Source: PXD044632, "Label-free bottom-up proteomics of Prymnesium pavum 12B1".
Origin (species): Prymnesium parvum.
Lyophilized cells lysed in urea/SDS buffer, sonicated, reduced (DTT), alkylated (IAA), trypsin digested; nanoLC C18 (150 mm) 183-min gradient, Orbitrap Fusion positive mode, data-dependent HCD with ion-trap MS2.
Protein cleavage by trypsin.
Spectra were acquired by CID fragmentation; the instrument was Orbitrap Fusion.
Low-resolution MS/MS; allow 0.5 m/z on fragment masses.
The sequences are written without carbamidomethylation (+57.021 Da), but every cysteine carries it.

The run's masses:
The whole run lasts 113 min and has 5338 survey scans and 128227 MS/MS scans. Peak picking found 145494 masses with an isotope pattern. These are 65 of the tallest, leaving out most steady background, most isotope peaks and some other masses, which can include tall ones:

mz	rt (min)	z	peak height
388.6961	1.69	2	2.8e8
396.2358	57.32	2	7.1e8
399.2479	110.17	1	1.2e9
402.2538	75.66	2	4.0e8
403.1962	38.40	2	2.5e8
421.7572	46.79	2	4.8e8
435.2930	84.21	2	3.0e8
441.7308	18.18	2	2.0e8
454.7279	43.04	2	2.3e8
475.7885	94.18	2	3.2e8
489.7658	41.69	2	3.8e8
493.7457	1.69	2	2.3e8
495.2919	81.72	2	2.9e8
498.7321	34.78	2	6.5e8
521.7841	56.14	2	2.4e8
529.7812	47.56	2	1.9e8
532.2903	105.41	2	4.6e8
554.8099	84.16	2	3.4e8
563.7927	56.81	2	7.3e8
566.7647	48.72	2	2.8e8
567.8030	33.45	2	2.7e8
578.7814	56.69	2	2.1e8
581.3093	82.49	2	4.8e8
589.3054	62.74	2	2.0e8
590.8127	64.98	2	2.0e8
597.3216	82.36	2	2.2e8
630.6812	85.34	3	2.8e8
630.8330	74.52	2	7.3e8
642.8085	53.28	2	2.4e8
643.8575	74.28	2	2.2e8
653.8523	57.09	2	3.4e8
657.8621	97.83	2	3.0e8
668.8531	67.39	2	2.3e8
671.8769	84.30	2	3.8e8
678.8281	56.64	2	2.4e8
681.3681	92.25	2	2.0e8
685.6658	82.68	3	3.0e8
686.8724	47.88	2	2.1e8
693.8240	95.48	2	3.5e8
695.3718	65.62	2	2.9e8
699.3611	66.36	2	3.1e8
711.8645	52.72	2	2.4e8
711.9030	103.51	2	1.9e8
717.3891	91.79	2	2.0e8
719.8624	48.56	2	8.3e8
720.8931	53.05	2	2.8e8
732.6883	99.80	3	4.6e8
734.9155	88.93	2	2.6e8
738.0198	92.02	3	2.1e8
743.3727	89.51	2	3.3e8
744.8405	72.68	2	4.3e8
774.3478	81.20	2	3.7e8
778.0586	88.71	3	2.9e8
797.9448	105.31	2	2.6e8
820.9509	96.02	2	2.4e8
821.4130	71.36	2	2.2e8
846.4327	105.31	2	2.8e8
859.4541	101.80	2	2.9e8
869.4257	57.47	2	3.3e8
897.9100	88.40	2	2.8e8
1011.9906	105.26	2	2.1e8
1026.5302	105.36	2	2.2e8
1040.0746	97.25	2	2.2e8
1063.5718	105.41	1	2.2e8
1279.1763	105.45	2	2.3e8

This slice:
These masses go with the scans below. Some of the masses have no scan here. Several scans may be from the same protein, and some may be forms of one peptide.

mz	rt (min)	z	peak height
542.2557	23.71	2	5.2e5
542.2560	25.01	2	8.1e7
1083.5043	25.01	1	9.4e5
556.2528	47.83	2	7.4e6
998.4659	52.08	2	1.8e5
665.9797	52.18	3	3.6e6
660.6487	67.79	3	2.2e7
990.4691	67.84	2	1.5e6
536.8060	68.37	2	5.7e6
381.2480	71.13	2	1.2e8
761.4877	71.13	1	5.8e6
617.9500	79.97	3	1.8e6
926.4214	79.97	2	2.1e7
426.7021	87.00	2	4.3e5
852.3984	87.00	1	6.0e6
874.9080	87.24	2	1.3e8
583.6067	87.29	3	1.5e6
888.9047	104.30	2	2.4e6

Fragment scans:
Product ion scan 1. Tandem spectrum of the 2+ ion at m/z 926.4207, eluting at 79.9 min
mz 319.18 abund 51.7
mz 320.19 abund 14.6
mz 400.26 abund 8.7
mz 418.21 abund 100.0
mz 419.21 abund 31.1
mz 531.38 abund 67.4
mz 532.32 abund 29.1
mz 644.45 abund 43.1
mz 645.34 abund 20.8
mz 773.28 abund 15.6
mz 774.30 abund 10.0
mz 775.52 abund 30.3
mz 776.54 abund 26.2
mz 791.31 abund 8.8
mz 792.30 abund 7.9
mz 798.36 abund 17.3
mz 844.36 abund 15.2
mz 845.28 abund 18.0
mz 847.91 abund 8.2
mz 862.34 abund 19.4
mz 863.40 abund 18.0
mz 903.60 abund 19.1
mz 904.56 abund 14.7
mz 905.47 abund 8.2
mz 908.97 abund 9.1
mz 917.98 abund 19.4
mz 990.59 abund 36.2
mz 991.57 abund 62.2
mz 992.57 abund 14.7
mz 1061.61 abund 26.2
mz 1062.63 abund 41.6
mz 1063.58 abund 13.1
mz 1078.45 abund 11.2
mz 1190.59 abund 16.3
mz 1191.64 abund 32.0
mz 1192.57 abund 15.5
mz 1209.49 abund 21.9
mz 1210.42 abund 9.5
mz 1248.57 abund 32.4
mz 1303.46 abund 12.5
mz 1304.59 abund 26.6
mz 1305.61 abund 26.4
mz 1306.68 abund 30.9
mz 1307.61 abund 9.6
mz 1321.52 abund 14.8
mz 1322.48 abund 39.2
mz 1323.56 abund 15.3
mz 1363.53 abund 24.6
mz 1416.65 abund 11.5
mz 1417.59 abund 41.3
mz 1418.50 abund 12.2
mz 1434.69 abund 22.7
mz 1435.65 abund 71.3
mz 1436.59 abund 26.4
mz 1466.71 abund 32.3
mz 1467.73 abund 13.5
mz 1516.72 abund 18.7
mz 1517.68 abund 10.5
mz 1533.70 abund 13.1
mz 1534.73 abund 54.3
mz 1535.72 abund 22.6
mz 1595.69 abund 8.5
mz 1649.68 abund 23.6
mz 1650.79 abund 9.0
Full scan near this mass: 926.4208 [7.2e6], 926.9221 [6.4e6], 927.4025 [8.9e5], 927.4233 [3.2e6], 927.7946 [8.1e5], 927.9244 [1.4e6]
ID: GTVECDEASQMLIVDGK
Confidence: 99%
Protein: Glyceraldehyde-3-phosphate dehydrogenase (AB1Y20_022089, A0AB34JHZ5)
Assignments: 319.18 (y3 +DGK), 418.21 (y4 +V), 531.38 (y5 +I), 644.45 (y6 +L), 775.52 (y7 +M), 903.60 (y8 +Q), 990.59 (y9 +S), 1061.61 (y10 +A), 1190.59 (y11 +E), 791.31 (b7), 862.34 (b8 +A), 1321.52 (b12), 1434.69 (b13 +I), 1533.70 (b14 +V), 400.26 (y4-H2O), 773.28 (b7-H2O), 844.36 (b8-H2O), 1304.59 (b12-NH3), 1416.65 (b13-H2O), 1417.59 (b13-NH3), 1516.72 (b14-NH3), 419.21 (y4 iso1), 532.32 (y5 iso1), 645.34 (y6 iso1), 774.30 (b7-H2O iso1), 1418.50 (b13-NH3 iso1), 1517.68 (b14-NH3 iso1)

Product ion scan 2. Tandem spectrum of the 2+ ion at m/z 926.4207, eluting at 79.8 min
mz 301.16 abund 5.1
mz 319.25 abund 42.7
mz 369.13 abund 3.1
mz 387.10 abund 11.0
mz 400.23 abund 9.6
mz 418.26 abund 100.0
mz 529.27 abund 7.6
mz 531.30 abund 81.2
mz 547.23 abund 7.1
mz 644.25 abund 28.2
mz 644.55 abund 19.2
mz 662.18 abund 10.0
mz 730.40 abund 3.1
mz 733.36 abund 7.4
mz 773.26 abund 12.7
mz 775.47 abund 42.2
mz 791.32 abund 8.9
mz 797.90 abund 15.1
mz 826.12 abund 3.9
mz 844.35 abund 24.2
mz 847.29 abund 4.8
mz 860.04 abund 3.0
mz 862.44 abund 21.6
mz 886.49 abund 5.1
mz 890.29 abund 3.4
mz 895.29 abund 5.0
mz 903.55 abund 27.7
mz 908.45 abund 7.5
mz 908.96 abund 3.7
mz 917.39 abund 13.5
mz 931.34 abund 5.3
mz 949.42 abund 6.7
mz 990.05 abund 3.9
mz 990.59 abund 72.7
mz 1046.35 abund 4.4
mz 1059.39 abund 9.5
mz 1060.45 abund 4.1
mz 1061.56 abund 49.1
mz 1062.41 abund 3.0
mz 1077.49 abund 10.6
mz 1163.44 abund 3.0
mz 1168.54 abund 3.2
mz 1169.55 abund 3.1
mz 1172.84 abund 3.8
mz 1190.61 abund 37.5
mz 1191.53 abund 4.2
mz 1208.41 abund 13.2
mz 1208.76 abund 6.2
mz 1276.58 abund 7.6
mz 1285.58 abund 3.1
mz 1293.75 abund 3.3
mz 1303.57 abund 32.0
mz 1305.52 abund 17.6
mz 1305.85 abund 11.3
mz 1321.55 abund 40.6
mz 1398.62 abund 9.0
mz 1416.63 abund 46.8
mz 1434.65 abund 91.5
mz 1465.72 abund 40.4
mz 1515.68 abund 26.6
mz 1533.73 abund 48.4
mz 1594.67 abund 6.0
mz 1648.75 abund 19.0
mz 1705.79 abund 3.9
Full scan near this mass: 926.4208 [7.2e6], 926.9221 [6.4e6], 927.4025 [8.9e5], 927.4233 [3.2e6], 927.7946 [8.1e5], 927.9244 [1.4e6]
Same precursor as scan 1 and at about the same time. Shared peaks include that scan's y3, y4, y5, y7, y8, y9, y10 and y11.
ID: GTVECDEASQMLIVDGK
Confidence: 99%
Protein: Glyceraldehyde-3-phosphate dehydrogenase (AB1Y20_022089, A0AB34JHZ5)
Assignments: 319.25 (y3 +DGK), 418.26 (y4 +V), 531.30 (y5 +I), 775.47 (y7 +ML), 903.55 (y8 +Q), 990.59 (y9 +S), 1061.56 (y10 +A), 1190.61 (y11 +E), 1305.52 (y12 +D), 1465.72 (y13 +C), 733.36 (y13++), 1594.67 (y14 +E), 797.90 (y14++), 387.10 (b4), 547.23 (b5 +C), 662.18 (b6 +D), 791.32 (b7 +E), 862.44 (b8 +A), 949.42 (b9 +S), 1077.49 (b10 +Q), 1208.41 (b11 +M), 1321.55 (b12 +L), 1434.65 (b13 +I), 1533.73 (b14 +V), 1648.75 (b15 +D), 1705.79 (b16 +G), 301.16 (y3-H2O), 400.23 (y4-H2O), 886.49 (y8-NH3), 369.13 (b4-H2O), 529.27 (b5-H2O), 644.25 (b6-H2O), 773.26 (b7-H2O), 844.35 (b8-H2O), 931.34 (b9-H2O), 1059.39 (b10-H2O), 1303.57 (b12-H2O), 1416.63 (b13-H2O), 1515.68 (b14-H2O), 644.55 (y6 or y12-H2O++), 917.39 (prec-H2O++), 1062.41 (y10 iso1)

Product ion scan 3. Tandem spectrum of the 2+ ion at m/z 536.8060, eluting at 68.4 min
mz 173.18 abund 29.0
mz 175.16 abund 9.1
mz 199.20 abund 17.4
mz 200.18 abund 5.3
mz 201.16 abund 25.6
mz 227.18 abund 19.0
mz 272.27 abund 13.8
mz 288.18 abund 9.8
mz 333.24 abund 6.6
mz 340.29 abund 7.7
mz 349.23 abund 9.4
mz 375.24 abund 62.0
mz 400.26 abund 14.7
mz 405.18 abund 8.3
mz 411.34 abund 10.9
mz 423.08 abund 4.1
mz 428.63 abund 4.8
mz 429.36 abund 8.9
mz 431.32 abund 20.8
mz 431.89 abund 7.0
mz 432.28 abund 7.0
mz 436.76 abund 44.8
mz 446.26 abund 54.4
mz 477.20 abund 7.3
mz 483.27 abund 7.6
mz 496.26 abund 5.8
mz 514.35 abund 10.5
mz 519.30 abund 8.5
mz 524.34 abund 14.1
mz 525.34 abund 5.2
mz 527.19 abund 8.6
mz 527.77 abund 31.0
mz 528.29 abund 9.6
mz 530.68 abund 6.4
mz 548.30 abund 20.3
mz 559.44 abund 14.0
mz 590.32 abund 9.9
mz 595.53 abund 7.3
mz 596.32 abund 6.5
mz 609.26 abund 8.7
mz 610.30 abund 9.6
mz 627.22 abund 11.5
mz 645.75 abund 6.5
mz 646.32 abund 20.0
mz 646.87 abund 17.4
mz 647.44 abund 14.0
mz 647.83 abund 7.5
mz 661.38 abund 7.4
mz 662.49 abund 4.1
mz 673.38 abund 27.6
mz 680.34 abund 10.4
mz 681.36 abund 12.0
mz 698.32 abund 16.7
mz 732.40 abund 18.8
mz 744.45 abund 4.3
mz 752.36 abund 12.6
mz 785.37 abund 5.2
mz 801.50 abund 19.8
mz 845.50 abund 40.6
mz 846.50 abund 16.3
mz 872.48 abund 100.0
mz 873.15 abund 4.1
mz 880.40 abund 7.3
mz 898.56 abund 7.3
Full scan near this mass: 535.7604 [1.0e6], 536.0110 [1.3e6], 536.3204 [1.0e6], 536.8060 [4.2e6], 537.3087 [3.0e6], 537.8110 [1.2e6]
ID: GLAQLASVTGR
Confidence: 50%
Other possibilities: AVAASNALVTR - 5%
Protein: Alpha-glucosidase (AB1Y20_008460, A0AB34IRC4), if the peptide is right
Assignments (top candidate): 175.16 (y1 +R), 333.24 (y3 +TG), 519.30 (y5 +SV), 590.32 (y6 +A), 483.27 (b5), 898.56 (b10), 880.40 (b10-H2O), 527.77 (prec-H2O++)

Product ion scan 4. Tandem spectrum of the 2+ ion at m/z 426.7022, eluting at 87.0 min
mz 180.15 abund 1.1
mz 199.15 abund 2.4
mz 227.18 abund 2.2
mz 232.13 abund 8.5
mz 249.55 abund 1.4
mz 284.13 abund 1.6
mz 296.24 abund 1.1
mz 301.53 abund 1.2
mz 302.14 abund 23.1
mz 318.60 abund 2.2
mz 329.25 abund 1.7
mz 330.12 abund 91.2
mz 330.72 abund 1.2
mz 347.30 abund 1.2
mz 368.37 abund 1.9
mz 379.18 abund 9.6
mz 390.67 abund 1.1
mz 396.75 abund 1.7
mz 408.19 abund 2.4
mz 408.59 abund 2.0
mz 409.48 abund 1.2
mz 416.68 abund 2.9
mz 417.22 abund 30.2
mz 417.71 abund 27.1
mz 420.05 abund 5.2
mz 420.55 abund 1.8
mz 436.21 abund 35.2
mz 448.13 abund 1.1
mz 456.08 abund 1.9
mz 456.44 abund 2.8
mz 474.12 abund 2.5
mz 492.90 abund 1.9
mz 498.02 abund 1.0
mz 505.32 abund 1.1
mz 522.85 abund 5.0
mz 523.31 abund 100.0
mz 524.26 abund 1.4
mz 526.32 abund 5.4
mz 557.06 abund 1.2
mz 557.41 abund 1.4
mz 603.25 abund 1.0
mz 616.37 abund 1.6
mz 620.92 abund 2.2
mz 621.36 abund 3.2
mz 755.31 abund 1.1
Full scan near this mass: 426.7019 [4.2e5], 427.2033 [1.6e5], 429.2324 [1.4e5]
ID: [+27.9949]-MGISGFGR
Confidence: 90%
Protein: Glyceraldehyde-3-phosphate dehydrogenase (AB1Y20_022089, A0AB34JHZ5)
Assignments: 232.13 (y2 +GR), 379.18 (y3 +F), 436.21 (y4 +G), 523.31 (y5 +S), 318.60 (y6++ +I), 330.12 (b3 +[+27.9949]-MGI), 417.22 (b4 +S), 474.12 (b5 +G), 621.36 (b6 +F), 199.15 (b2-H2O), 302.14 (a3), 417.71 (prec-H2O++), 524.26 (y5 iso1)

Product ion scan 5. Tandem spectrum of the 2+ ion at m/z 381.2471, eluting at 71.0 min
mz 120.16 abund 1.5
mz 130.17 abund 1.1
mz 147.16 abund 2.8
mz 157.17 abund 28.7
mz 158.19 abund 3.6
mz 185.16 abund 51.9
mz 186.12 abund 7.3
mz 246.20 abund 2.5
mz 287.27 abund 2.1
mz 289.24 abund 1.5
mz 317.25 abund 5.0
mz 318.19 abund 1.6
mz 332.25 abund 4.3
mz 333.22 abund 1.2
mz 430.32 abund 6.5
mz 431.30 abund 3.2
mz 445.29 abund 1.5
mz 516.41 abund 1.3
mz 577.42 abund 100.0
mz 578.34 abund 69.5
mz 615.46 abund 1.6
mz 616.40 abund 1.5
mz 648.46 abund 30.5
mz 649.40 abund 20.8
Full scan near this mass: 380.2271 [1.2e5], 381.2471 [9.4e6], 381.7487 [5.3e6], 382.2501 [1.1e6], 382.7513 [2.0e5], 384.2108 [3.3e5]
ID: IAFLAVK
Confidence: 99%
Protein: Glyceraldehyde-3-phosphate dehydrogenase (AB1Y20_022089, A0AB34JHZ5)
Assignments: 147.16 (y1 +K), 246.20 (y2 +V), 317.25 (y3 +A), 430.32 (y4 +L), 577.42 (y5 +F), 648.46 (y6 +A), 185.16 (b2 +IA), 332.25 (b3 +F), 445.29 (b4 +L), 516.41 (b5 +A), 615.46 (b6 +V), 157.17 (a2), 120.16 (imm(F))

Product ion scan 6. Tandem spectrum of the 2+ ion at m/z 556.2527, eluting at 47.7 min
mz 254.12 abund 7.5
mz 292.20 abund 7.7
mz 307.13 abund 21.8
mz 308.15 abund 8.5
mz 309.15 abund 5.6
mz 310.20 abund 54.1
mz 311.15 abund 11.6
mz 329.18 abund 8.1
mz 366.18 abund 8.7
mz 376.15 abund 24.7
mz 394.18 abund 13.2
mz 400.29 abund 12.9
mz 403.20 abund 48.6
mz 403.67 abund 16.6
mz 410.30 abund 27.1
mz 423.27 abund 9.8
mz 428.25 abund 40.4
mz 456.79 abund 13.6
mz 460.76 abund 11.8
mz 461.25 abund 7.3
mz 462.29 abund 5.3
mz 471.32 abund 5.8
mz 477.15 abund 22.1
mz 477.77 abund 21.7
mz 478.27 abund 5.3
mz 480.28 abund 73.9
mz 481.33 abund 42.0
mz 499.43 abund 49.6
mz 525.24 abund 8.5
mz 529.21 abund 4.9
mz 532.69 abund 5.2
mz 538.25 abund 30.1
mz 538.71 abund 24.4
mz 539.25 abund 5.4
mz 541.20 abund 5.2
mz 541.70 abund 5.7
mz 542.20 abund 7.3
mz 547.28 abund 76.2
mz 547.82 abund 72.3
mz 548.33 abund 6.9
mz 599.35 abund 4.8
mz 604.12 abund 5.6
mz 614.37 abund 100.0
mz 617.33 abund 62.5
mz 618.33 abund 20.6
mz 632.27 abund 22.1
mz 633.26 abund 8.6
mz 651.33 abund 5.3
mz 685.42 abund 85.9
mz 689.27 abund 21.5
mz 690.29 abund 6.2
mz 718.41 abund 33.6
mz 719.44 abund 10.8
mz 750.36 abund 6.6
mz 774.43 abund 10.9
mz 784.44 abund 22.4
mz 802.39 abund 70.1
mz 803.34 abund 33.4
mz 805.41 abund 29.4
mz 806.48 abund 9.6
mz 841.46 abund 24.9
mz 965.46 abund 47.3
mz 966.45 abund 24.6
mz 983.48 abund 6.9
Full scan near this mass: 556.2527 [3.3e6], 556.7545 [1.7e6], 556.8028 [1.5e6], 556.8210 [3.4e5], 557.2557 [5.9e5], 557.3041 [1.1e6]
ID: [+27.9949]-YDSTHGIYK
Confidence: 90%
Protein: Glyceraldehyde-3-phosphate dehydrogenase (AB1Y20_022089, A0AB34JHZ5)
Assignments: 310.20 (y2 +YK), 423.27 (y3 +I), 480.28 (y4 +G), 617.33 (y5 +H), 718.41 (y6 +T), 805.41 (y7 +S), 403.20 (y7++), 460.76 (y8++ +D), 307.13 (b2 +[+27.9949]-YD), 394.18 (b3 +S), 632.27 (b5 +TH), 689.27 (b6 +G), 802.39 (b7 +I), 965.46 (b8 +Y), 292.20 (y2-H2O), 599.35 (y5-H2O), 376.15 (b3-H2O), 477.15 (b4-H2O), 784.44 (b7-H2O), 366.18 (a3), 547.28 (prec-H2O++), 618.33 (y5 iso1), 633.26 (b5 iso1), 690.29 (b6 iso1), 719.44 (y6 iso1), 803.34 (b7 iso1), 806.48 (y7 iso1), 966.45 (b8 iso1)

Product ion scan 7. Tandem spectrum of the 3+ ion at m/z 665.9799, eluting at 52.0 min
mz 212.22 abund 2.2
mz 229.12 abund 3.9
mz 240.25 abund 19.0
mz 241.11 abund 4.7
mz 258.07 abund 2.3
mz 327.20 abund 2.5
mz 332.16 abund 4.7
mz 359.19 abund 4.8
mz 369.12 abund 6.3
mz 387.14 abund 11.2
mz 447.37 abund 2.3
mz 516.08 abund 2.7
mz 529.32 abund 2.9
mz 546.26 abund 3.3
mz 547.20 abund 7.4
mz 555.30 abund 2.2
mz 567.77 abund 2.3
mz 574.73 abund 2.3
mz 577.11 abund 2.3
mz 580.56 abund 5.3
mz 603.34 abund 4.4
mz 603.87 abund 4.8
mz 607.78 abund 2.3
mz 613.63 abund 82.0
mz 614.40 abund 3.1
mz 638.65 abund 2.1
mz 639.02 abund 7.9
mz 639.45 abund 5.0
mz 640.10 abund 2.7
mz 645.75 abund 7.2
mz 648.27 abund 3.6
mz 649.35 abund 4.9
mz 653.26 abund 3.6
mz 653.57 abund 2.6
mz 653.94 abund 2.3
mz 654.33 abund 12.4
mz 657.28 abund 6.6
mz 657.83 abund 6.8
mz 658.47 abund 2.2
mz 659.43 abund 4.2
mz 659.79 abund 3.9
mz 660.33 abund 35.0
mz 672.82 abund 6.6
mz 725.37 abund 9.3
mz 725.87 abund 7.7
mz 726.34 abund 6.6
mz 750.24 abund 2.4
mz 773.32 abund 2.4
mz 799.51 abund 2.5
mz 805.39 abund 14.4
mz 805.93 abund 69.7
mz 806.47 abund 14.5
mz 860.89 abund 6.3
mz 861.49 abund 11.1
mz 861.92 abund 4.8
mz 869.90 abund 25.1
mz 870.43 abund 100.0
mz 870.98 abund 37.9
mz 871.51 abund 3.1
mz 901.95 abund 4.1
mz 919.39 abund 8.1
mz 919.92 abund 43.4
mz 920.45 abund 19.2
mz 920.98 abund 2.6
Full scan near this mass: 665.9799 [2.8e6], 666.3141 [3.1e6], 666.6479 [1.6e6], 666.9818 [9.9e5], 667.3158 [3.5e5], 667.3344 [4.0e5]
Compared with scan 2, the neutral mass is about 144.09 Da heavier. Shared peaks include that scan's b4 and b5. Shifted by that mass, divided by the ion's charge: that scan's y13++ to 805.39 (y14++ here), y14++ to 869.90 (y15++ here).
ID: GTVECDEASQM[+15.9949]LIVDGKK
Confidence: 99%
Protein: Glyceraldehyde-3-phosphate dehydrogenase (AB1Y20_022089, A0AB34JHZ5)
Assignments: 332.16 (y3 +GKK), 447.37 (y4 +D), 546.26 (y5 +V), 659.43 (y6 +I), 567.77 (y10++), 603.34 (y11++ +A), 725.37 (y13++ +DE), 805.39 (y14++ +C), 869.90 (y15++ +E), 919.92 (y16++ +V), 613.63 (y16+++), 387.14 (b4), 547.20 (b5 +C), 861.49 (b16++), 240.25 (b3-H2O), 369.12 (b4-H2O)

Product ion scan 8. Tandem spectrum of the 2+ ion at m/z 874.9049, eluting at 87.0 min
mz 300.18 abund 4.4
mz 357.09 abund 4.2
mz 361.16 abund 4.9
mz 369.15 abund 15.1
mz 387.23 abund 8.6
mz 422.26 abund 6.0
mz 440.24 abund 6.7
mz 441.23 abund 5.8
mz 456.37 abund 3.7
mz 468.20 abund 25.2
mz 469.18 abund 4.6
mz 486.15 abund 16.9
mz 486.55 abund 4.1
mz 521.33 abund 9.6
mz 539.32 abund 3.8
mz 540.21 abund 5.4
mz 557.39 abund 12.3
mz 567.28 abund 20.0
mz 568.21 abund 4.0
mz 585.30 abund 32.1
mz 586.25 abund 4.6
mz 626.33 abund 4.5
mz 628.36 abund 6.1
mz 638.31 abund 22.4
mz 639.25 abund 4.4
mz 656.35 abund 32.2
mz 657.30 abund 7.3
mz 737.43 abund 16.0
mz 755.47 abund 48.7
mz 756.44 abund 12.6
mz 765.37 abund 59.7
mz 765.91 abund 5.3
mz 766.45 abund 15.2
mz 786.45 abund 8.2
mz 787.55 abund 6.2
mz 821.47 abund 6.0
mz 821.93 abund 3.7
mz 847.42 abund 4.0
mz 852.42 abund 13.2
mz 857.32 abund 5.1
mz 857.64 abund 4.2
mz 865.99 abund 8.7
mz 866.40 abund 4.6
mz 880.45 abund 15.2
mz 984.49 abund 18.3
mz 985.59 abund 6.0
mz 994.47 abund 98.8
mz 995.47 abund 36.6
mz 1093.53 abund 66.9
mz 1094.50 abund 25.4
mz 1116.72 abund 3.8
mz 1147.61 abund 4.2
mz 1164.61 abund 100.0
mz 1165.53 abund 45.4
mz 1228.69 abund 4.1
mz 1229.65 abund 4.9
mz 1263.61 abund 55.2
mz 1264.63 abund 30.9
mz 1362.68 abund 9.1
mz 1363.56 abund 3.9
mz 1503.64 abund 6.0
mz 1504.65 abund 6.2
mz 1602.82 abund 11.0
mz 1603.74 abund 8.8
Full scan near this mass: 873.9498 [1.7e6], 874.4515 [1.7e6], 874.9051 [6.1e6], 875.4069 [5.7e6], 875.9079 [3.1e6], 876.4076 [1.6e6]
ID: EGAEVVAVNDPFCDVK
Confidence: 99%
Protein: Glyceraldehyde-3-phosphate dehydrogenase (AB1Y20_022089, A0AB34JHZ5)
Assignments: 361.16 (y3 +DVK), 521.33 (y4 +C), 765.37 (y6 +PF), 880.45 (y7 +D), 994.47 (y8 +N), 1093.53 (y9 +V), 1164.61 (y10 +A), 1263.61 (y11 +V), 1362.68 (y12 +V), 387.23 (b4), 486.15 (b5 +V), 585.30 (b6 +V), 656.35 (b7 +A), 755.47 (b8 +V), 984.49 (b10 +ND), 1228.69 (b12 +PF), 1503.64 (b14 +CD), 1147.61 (y10-NH3), 369.15 (b4-H2O), 468.20 (b5-H2O), 567.28 (b6-H2O), 638.31 (b7-H2O), 737.43 (b8-H2O), 852.42 (b9-NH3), 557.39 (a6), 628.36 (a7), 1602.82 (b15 or y15-NH3), 865.99 (prec-H2O++), 568.21 (b6-H2O iso1), 586.25 (b6 iso1), 639.25 (b7-H2O iso1), 657.30 (b7 iso1), 756.44 (b8 iso1), 985.59 (b10 iso1), 995.47 (y8 iso1), 1094.50 (y9 iso1), 1165.53 (y10 iso1), 1264.63 (y11 iso1), 1363.56 (y12 iso1), 1504.65 (b14 iso1)

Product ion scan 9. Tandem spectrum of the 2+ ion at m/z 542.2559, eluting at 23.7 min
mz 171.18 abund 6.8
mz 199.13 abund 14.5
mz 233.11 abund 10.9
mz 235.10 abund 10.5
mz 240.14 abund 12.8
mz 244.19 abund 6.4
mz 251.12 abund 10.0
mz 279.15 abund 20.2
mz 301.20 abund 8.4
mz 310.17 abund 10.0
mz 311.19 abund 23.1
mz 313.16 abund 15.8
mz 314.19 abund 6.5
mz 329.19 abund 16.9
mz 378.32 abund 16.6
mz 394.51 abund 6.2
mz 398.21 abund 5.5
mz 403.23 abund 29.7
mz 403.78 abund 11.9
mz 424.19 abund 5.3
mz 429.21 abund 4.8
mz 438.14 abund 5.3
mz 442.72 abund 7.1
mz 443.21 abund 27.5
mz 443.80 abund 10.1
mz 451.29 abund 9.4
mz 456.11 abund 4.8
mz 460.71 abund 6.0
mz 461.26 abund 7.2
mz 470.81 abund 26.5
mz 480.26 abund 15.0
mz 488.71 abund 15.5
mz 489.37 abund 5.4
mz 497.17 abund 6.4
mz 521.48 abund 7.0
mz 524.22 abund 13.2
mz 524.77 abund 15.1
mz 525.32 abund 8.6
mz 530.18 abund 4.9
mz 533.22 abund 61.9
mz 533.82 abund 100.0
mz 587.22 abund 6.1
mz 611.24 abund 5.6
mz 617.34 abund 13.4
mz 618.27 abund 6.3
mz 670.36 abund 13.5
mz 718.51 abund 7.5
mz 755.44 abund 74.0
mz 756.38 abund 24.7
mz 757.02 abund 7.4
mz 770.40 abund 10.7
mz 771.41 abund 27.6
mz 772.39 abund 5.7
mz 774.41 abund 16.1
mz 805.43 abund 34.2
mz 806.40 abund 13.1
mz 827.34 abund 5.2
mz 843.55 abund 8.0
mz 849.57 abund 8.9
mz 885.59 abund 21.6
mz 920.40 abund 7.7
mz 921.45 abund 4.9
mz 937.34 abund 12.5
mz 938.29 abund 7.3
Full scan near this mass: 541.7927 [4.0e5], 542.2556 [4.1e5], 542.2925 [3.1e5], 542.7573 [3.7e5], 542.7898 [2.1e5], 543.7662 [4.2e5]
Compared with scan 6, the neutral mass is about 27.99 Da lighter. Shared peaks include that scan's y2, y4, y5, y6, y7, y7++ and y8++. Moved by the same mass: scan 6's b2 to 279.15, b7 to 774.41, b8 to 937.34.
ID: YDSTHGIYK
Confidence: 99%
Protein: Glyceraldehyde-3-phosphate dehydrogenase (AB1Y20_022089, A0AB34JHZ5)
Assignments: 310.17 (y2 +YK), 480.26 (y4 +GI), 617.34 (y5 +H), 718.51 (y6 +T), 805.43 (y7 +S), 403.23 (y7++), 460.71 (y8++ +D), 279.15 (b2 +YD), 774.41 (b7), 937.34 (b8 +Y), 587.22 (b5-NH3), 251.12 (a2), 533.22 (prec-H2O++), 618.27 (y5 iso1), 806.40 (y7 iso1), 938.29 (b8 iso1)

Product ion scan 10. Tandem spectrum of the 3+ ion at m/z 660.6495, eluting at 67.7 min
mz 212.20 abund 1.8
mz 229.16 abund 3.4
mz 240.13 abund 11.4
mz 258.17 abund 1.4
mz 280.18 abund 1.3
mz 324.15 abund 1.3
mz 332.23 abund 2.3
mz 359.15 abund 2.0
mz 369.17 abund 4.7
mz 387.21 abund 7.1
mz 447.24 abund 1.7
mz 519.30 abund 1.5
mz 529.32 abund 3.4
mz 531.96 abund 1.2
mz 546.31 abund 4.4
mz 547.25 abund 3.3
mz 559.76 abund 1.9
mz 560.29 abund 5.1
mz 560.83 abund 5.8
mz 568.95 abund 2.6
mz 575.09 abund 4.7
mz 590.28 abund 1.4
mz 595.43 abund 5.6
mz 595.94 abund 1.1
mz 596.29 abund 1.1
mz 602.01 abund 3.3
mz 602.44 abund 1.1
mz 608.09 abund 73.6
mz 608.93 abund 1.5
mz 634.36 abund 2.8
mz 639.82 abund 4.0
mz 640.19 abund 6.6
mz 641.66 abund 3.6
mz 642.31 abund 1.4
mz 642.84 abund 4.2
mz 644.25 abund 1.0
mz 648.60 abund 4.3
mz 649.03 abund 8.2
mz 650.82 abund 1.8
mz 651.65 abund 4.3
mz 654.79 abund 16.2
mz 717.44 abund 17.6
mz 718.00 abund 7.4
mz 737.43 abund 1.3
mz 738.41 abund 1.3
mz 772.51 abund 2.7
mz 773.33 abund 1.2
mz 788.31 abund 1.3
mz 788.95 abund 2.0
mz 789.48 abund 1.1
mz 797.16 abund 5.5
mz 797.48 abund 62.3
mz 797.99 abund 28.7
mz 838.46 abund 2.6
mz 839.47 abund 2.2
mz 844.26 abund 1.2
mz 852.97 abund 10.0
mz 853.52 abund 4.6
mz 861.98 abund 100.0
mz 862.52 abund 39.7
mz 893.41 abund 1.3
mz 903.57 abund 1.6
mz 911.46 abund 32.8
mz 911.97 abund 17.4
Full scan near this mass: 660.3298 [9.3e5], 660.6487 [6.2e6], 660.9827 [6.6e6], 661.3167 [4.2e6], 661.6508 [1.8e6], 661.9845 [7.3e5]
Relative to scan 7, this peptide measures about 15.99 Da lighter. Recurring here: that scan's b4, y3 and y5. Moved by the same mass, divided by the ion's charge: that scan's y11++ to 595.43, y13++ to 717.44, y14++ to 797.48, y15++ to 861.98, y16++ to 911.46.
ID: GTVECDEASQMLIVDGKK
Confidence: 99%
Protein: Glyceraldehyde-3-phosphate dehydrogenase (AB1Y20_022089, A0AB34JHZ5)
Assignments: 332.23 (y3 +GKK), 546.31 (y5 +VD), 772.51 (y7 +LI), 595.43 (y11++), 717.44 (y13++ +DE), 797.48 (y14++ +C), 861.98 (y15++ +E), 911.46 (y16++ +V), 608.09 (y16+++), 387.21 (b4), 852.97 (y15-H2O++), 240.13 (b3-H2O), 369.17 (b4-H2O), 654.79 (prec-H2O+++), 773.33 (y7 iso1)

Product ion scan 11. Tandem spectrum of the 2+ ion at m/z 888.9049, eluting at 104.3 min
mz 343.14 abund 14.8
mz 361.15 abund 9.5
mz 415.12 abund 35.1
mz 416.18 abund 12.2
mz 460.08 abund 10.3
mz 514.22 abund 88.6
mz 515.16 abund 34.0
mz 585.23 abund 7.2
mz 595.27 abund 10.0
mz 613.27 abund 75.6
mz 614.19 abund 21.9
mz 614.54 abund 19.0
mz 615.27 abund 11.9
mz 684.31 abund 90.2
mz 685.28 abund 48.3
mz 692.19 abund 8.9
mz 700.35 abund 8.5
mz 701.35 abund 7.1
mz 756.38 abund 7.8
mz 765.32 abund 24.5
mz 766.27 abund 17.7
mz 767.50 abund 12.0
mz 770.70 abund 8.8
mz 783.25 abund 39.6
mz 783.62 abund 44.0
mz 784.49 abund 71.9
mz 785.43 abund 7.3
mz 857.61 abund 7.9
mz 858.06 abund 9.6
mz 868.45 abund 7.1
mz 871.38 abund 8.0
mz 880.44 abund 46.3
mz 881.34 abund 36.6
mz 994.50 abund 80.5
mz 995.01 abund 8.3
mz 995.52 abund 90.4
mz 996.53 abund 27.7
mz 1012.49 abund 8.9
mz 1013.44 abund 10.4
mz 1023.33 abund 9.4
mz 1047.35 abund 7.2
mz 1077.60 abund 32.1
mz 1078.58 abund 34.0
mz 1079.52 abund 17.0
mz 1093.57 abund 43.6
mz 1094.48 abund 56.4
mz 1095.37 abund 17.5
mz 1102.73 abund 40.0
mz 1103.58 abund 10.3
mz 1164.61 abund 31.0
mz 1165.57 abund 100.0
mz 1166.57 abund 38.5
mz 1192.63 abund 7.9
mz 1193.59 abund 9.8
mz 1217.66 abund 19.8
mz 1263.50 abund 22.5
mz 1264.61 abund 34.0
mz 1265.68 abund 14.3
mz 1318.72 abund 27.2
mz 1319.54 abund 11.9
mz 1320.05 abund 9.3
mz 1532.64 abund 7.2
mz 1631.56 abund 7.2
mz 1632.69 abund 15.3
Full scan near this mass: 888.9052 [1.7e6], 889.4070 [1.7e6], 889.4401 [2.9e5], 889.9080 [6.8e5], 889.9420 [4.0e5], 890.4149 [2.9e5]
Relative to scan 8, the neutral mass is about 28.00 Da heavier. Shared peaks include scan 8's y3, y6, y8, y9, y10 and y11. Moved by the same mass: that scan's b4 to 415.12, b5 to 514.22, b6 to 613.27, b7 to 684.31, b8 to 783.62.
ID: [+27.9949]-EGAEVVAVNDPFCDVK
Confidence: 90%
Protein: Glyceraldehyde-3-phosphate dehydrogenase (AB1Y20_022089, A0AB34JHZ5)
Assignments: 361.15 (y3 +DVK), 765.32 (y6 +PFC), 994.50 (y8 +ND), 1093.57 (y9 +V), 1164.61 (y10 +A), 1263.50 (y11 +V), 415.12 (b4), 514.22 (b5 +V), 613.27 (b6 +V), 684.31 (b7 +A), 783.62 (b8 +V), 1012.49 (b10 +ND), 343.14 (y3-H2O), 595.27 (b6-H2O), 585.23 (a6), 416.18 (b4 iso1), 515.16 (b5 iso1), 614.19 (b6 iso1), 685.28 (b7 iso1)

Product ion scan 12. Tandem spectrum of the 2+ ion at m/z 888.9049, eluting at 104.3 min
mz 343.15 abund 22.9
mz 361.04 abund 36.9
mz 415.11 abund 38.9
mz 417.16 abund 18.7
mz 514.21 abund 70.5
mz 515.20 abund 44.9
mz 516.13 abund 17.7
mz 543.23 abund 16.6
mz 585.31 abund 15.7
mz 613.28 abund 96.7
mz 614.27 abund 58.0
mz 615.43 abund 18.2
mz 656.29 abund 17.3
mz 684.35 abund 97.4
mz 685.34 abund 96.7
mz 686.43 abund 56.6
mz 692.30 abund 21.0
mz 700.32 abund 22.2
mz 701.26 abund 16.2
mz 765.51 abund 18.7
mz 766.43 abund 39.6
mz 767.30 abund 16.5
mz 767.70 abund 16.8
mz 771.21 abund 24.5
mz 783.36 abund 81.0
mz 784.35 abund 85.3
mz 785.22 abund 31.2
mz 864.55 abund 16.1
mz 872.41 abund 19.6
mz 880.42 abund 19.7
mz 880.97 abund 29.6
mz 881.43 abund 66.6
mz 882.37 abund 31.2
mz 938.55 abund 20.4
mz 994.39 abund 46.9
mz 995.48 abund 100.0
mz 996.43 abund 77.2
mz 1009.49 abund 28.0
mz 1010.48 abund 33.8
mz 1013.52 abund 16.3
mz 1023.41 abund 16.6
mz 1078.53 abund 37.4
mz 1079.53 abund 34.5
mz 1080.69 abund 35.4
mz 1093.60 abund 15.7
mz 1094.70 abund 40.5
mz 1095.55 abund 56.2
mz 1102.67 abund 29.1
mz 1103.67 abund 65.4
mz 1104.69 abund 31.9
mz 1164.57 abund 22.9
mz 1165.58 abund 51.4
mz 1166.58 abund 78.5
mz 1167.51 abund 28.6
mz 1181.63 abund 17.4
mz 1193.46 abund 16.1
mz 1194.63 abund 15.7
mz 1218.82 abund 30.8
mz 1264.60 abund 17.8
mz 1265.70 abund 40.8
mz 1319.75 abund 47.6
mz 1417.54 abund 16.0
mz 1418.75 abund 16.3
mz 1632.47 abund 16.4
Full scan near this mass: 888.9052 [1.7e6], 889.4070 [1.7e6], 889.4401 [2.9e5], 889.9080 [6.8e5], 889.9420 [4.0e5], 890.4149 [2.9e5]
Same precursor as scan 11 and at about the same time. The peaks in common include that scan's b5, b6, b7, b8, y3, y8, y9 and y10.
ID: [+27.9949]-EGAEVVAVNDPFCDVK
Confidence: 90%
Protein: Glyceraldehyde-3-phosphate dehydrogenase (AB1Y20_022089, A0AB34JHZ5)
Assignments: 361.04 (y3 +DVK), 994.39 (y8), 1093.60 (y9 +V), 1164.57 (y10 +A), 415.11 (b4), 514.21 (b5 +V), 613.28 (b6 +V), 684.35 (b7 +A), 783.36 (b8 +V), 343.15 (y3-H2O), 585.31 (a6), 656.29 (a7)

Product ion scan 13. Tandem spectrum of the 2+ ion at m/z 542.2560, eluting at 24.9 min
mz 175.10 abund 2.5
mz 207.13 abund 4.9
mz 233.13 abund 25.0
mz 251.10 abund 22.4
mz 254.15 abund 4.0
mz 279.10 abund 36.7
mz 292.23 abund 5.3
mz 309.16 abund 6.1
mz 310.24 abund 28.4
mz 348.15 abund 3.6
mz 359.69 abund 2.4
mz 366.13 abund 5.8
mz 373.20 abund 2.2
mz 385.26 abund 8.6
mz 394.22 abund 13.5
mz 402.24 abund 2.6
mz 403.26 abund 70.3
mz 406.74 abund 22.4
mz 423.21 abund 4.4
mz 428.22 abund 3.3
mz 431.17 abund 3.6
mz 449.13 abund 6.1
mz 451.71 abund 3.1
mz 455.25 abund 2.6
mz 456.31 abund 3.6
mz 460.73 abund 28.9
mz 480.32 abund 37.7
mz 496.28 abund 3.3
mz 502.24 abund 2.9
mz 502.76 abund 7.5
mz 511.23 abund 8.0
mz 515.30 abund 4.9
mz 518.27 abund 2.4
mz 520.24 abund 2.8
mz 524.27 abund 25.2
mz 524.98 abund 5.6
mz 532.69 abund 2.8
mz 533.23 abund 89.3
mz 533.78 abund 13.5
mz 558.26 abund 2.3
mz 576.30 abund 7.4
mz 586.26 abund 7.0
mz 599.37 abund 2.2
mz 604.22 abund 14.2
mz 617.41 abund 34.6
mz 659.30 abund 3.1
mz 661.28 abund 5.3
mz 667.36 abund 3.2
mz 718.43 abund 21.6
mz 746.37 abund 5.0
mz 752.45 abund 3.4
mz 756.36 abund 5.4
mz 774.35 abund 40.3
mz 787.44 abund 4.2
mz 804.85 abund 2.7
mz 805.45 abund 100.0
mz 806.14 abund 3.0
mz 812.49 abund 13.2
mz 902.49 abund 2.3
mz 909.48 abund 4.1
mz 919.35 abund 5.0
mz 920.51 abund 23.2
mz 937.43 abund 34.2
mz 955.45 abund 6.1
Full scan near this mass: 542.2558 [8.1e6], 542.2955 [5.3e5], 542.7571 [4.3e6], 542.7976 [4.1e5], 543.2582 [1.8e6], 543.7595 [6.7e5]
The same precursor as scan 9. Shared peaks include that scan's b8, y2, y4, y5, y6, y7, y7++ and y8++.
ID: YDSTHGIYK
Confidence: 99%
Protein: Glyceraldehyde-3-phosphate dehydrogenase (AB1Y20_022089, A0AB34JHZ5)
Assignments: 310.24 (y2 +YK), 423.21 (y3 +I), 480.32 (y4 +G), 617.41 (y5 +H), 309.16 (y5++), 718.43 (y6 +T), 359.69 (y6++), 805.45 (y7 +S), 403.26 (y7++), 920.51 (y8 +D), 460.73 (y8++), 279.10 (b2 +YD), 366.13 (b3 +S), 604.22 (b5 +TH), 661.28 (b6 +G), 774.35 (b7 +I), 937.43 (b8 +Y), 292.23 (y2-H2O), 599.37 (y5-H2O), 787.44 (y7-H2O), 394.22 (y7-H2O++), 902.49 (y8-H2O), 348.15 (b3-H2O), 449.13 (b4-H2O), 586.26 (b5-H2O), 756.36 (b7-H2O), 919.35 (b8-H2O), 251.10 (a2), 576.30 (a5), 746.37 (a7), 909.48 (a8), 533.23 (prec-H2O++)

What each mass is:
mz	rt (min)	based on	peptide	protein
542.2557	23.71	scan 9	YDSTHGIYK	Glyceraldehyde-3-phosphate dehydrogenase (A0AB34JHZ5)
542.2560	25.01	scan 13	YDSTHGIYK	Glyceraldehyde-3-phosphate dehydrogenase (A0AB34JHZ5)
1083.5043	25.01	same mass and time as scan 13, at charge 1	YDSTHGIYK	Glyceraldehyde-3-phosphate dehydrogenase (A0AB34JHZ5)
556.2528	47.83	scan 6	[+27.9949]-YDSTHGIYK	Glyceraldehyde-3-phosphate dehydrogenase (A0AB34JHZ5)
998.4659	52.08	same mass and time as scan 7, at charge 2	GTVECDEASQM[+15.9949]LIVDGKK	Glyceraldehyde-3-phosphate dehydrogenase (A0AB34JHZ5)
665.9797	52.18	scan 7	GTVECDEASQM[+15.9949]LIVDGKK	Glyceraldehyde-3-phosphate dehydrogenase (A0AB34JHZ5)
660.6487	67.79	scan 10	GTVECDEASQMLIVDGKK	Glyceraldehyde-3-phosphate dehydrogenase (A0AB34JHZ5)
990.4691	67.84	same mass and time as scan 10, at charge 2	GTVECDEASQMLIVDGKK	Glyceraldehyde-3-phosphate dehydrogenase (A0AB34JHZ5)
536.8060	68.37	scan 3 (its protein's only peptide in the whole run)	GLAQLASVTGR (only a guess)	Alpha-glucosidase (A0AB34IRC4), if the peptide is right (rests on one peptide)
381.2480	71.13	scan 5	IAFLAVK	Glyceraldehyde-3-phosphate dehydrogenase (A0AB34JHZ5)
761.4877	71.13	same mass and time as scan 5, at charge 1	IAFLAVK	Glyceraldehyde-3-phosphate dehydrogenase (A0AB34JHZ5)
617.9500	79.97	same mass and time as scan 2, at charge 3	GTVECDEASQMLIVDGK	Glyceraldehyde-3-phosphate dehydrogenase (A0AB34JHZ5)
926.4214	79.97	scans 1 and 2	GTVECDEASQMLIVDGK	Glyceraldehyde-3-phosphate dehydrogenase (A0AB34JHZ5)
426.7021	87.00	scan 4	[+27.9949]-MGISGFGR	Glyceraldehyde-3-phosphate dehydrogenase (A0AB34JHZ5)
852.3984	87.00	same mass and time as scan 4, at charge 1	[+27.9949]-MGISGFGR	Glyceraldehyde-3-phosphate dehydrogenase (A0AB34JHZ5)
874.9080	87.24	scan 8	EGAEVVAVNDPFCDVK	Glyceraldehyde-3-phosphate dehydrogenase (A0AB34JHZ5)
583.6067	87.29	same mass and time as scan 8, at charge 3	EGAEVVAVNDPFCDVK	Glyceraldehyde-3-phosphate dehydrogenase (A0AB34JHZ5)
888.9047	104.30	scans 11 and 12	[+27.9949]-EGAEVVAVNDPFCDVK	Glyceraldehyde-3-phosphate dehydrogenase (A0AB34JHZ5)

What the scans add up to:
- Scans 1, 2, 4, 5, 6, 7, 8, 9, 10, 11, 12 and 13: 6 peptides of Glyceraldehyde-3-phosphate dehydrogenase (AB1Y20_022089, A0AB34JHZ5). These scans cover residues 4-11, 24-39 and 47-80 of its 337 residues.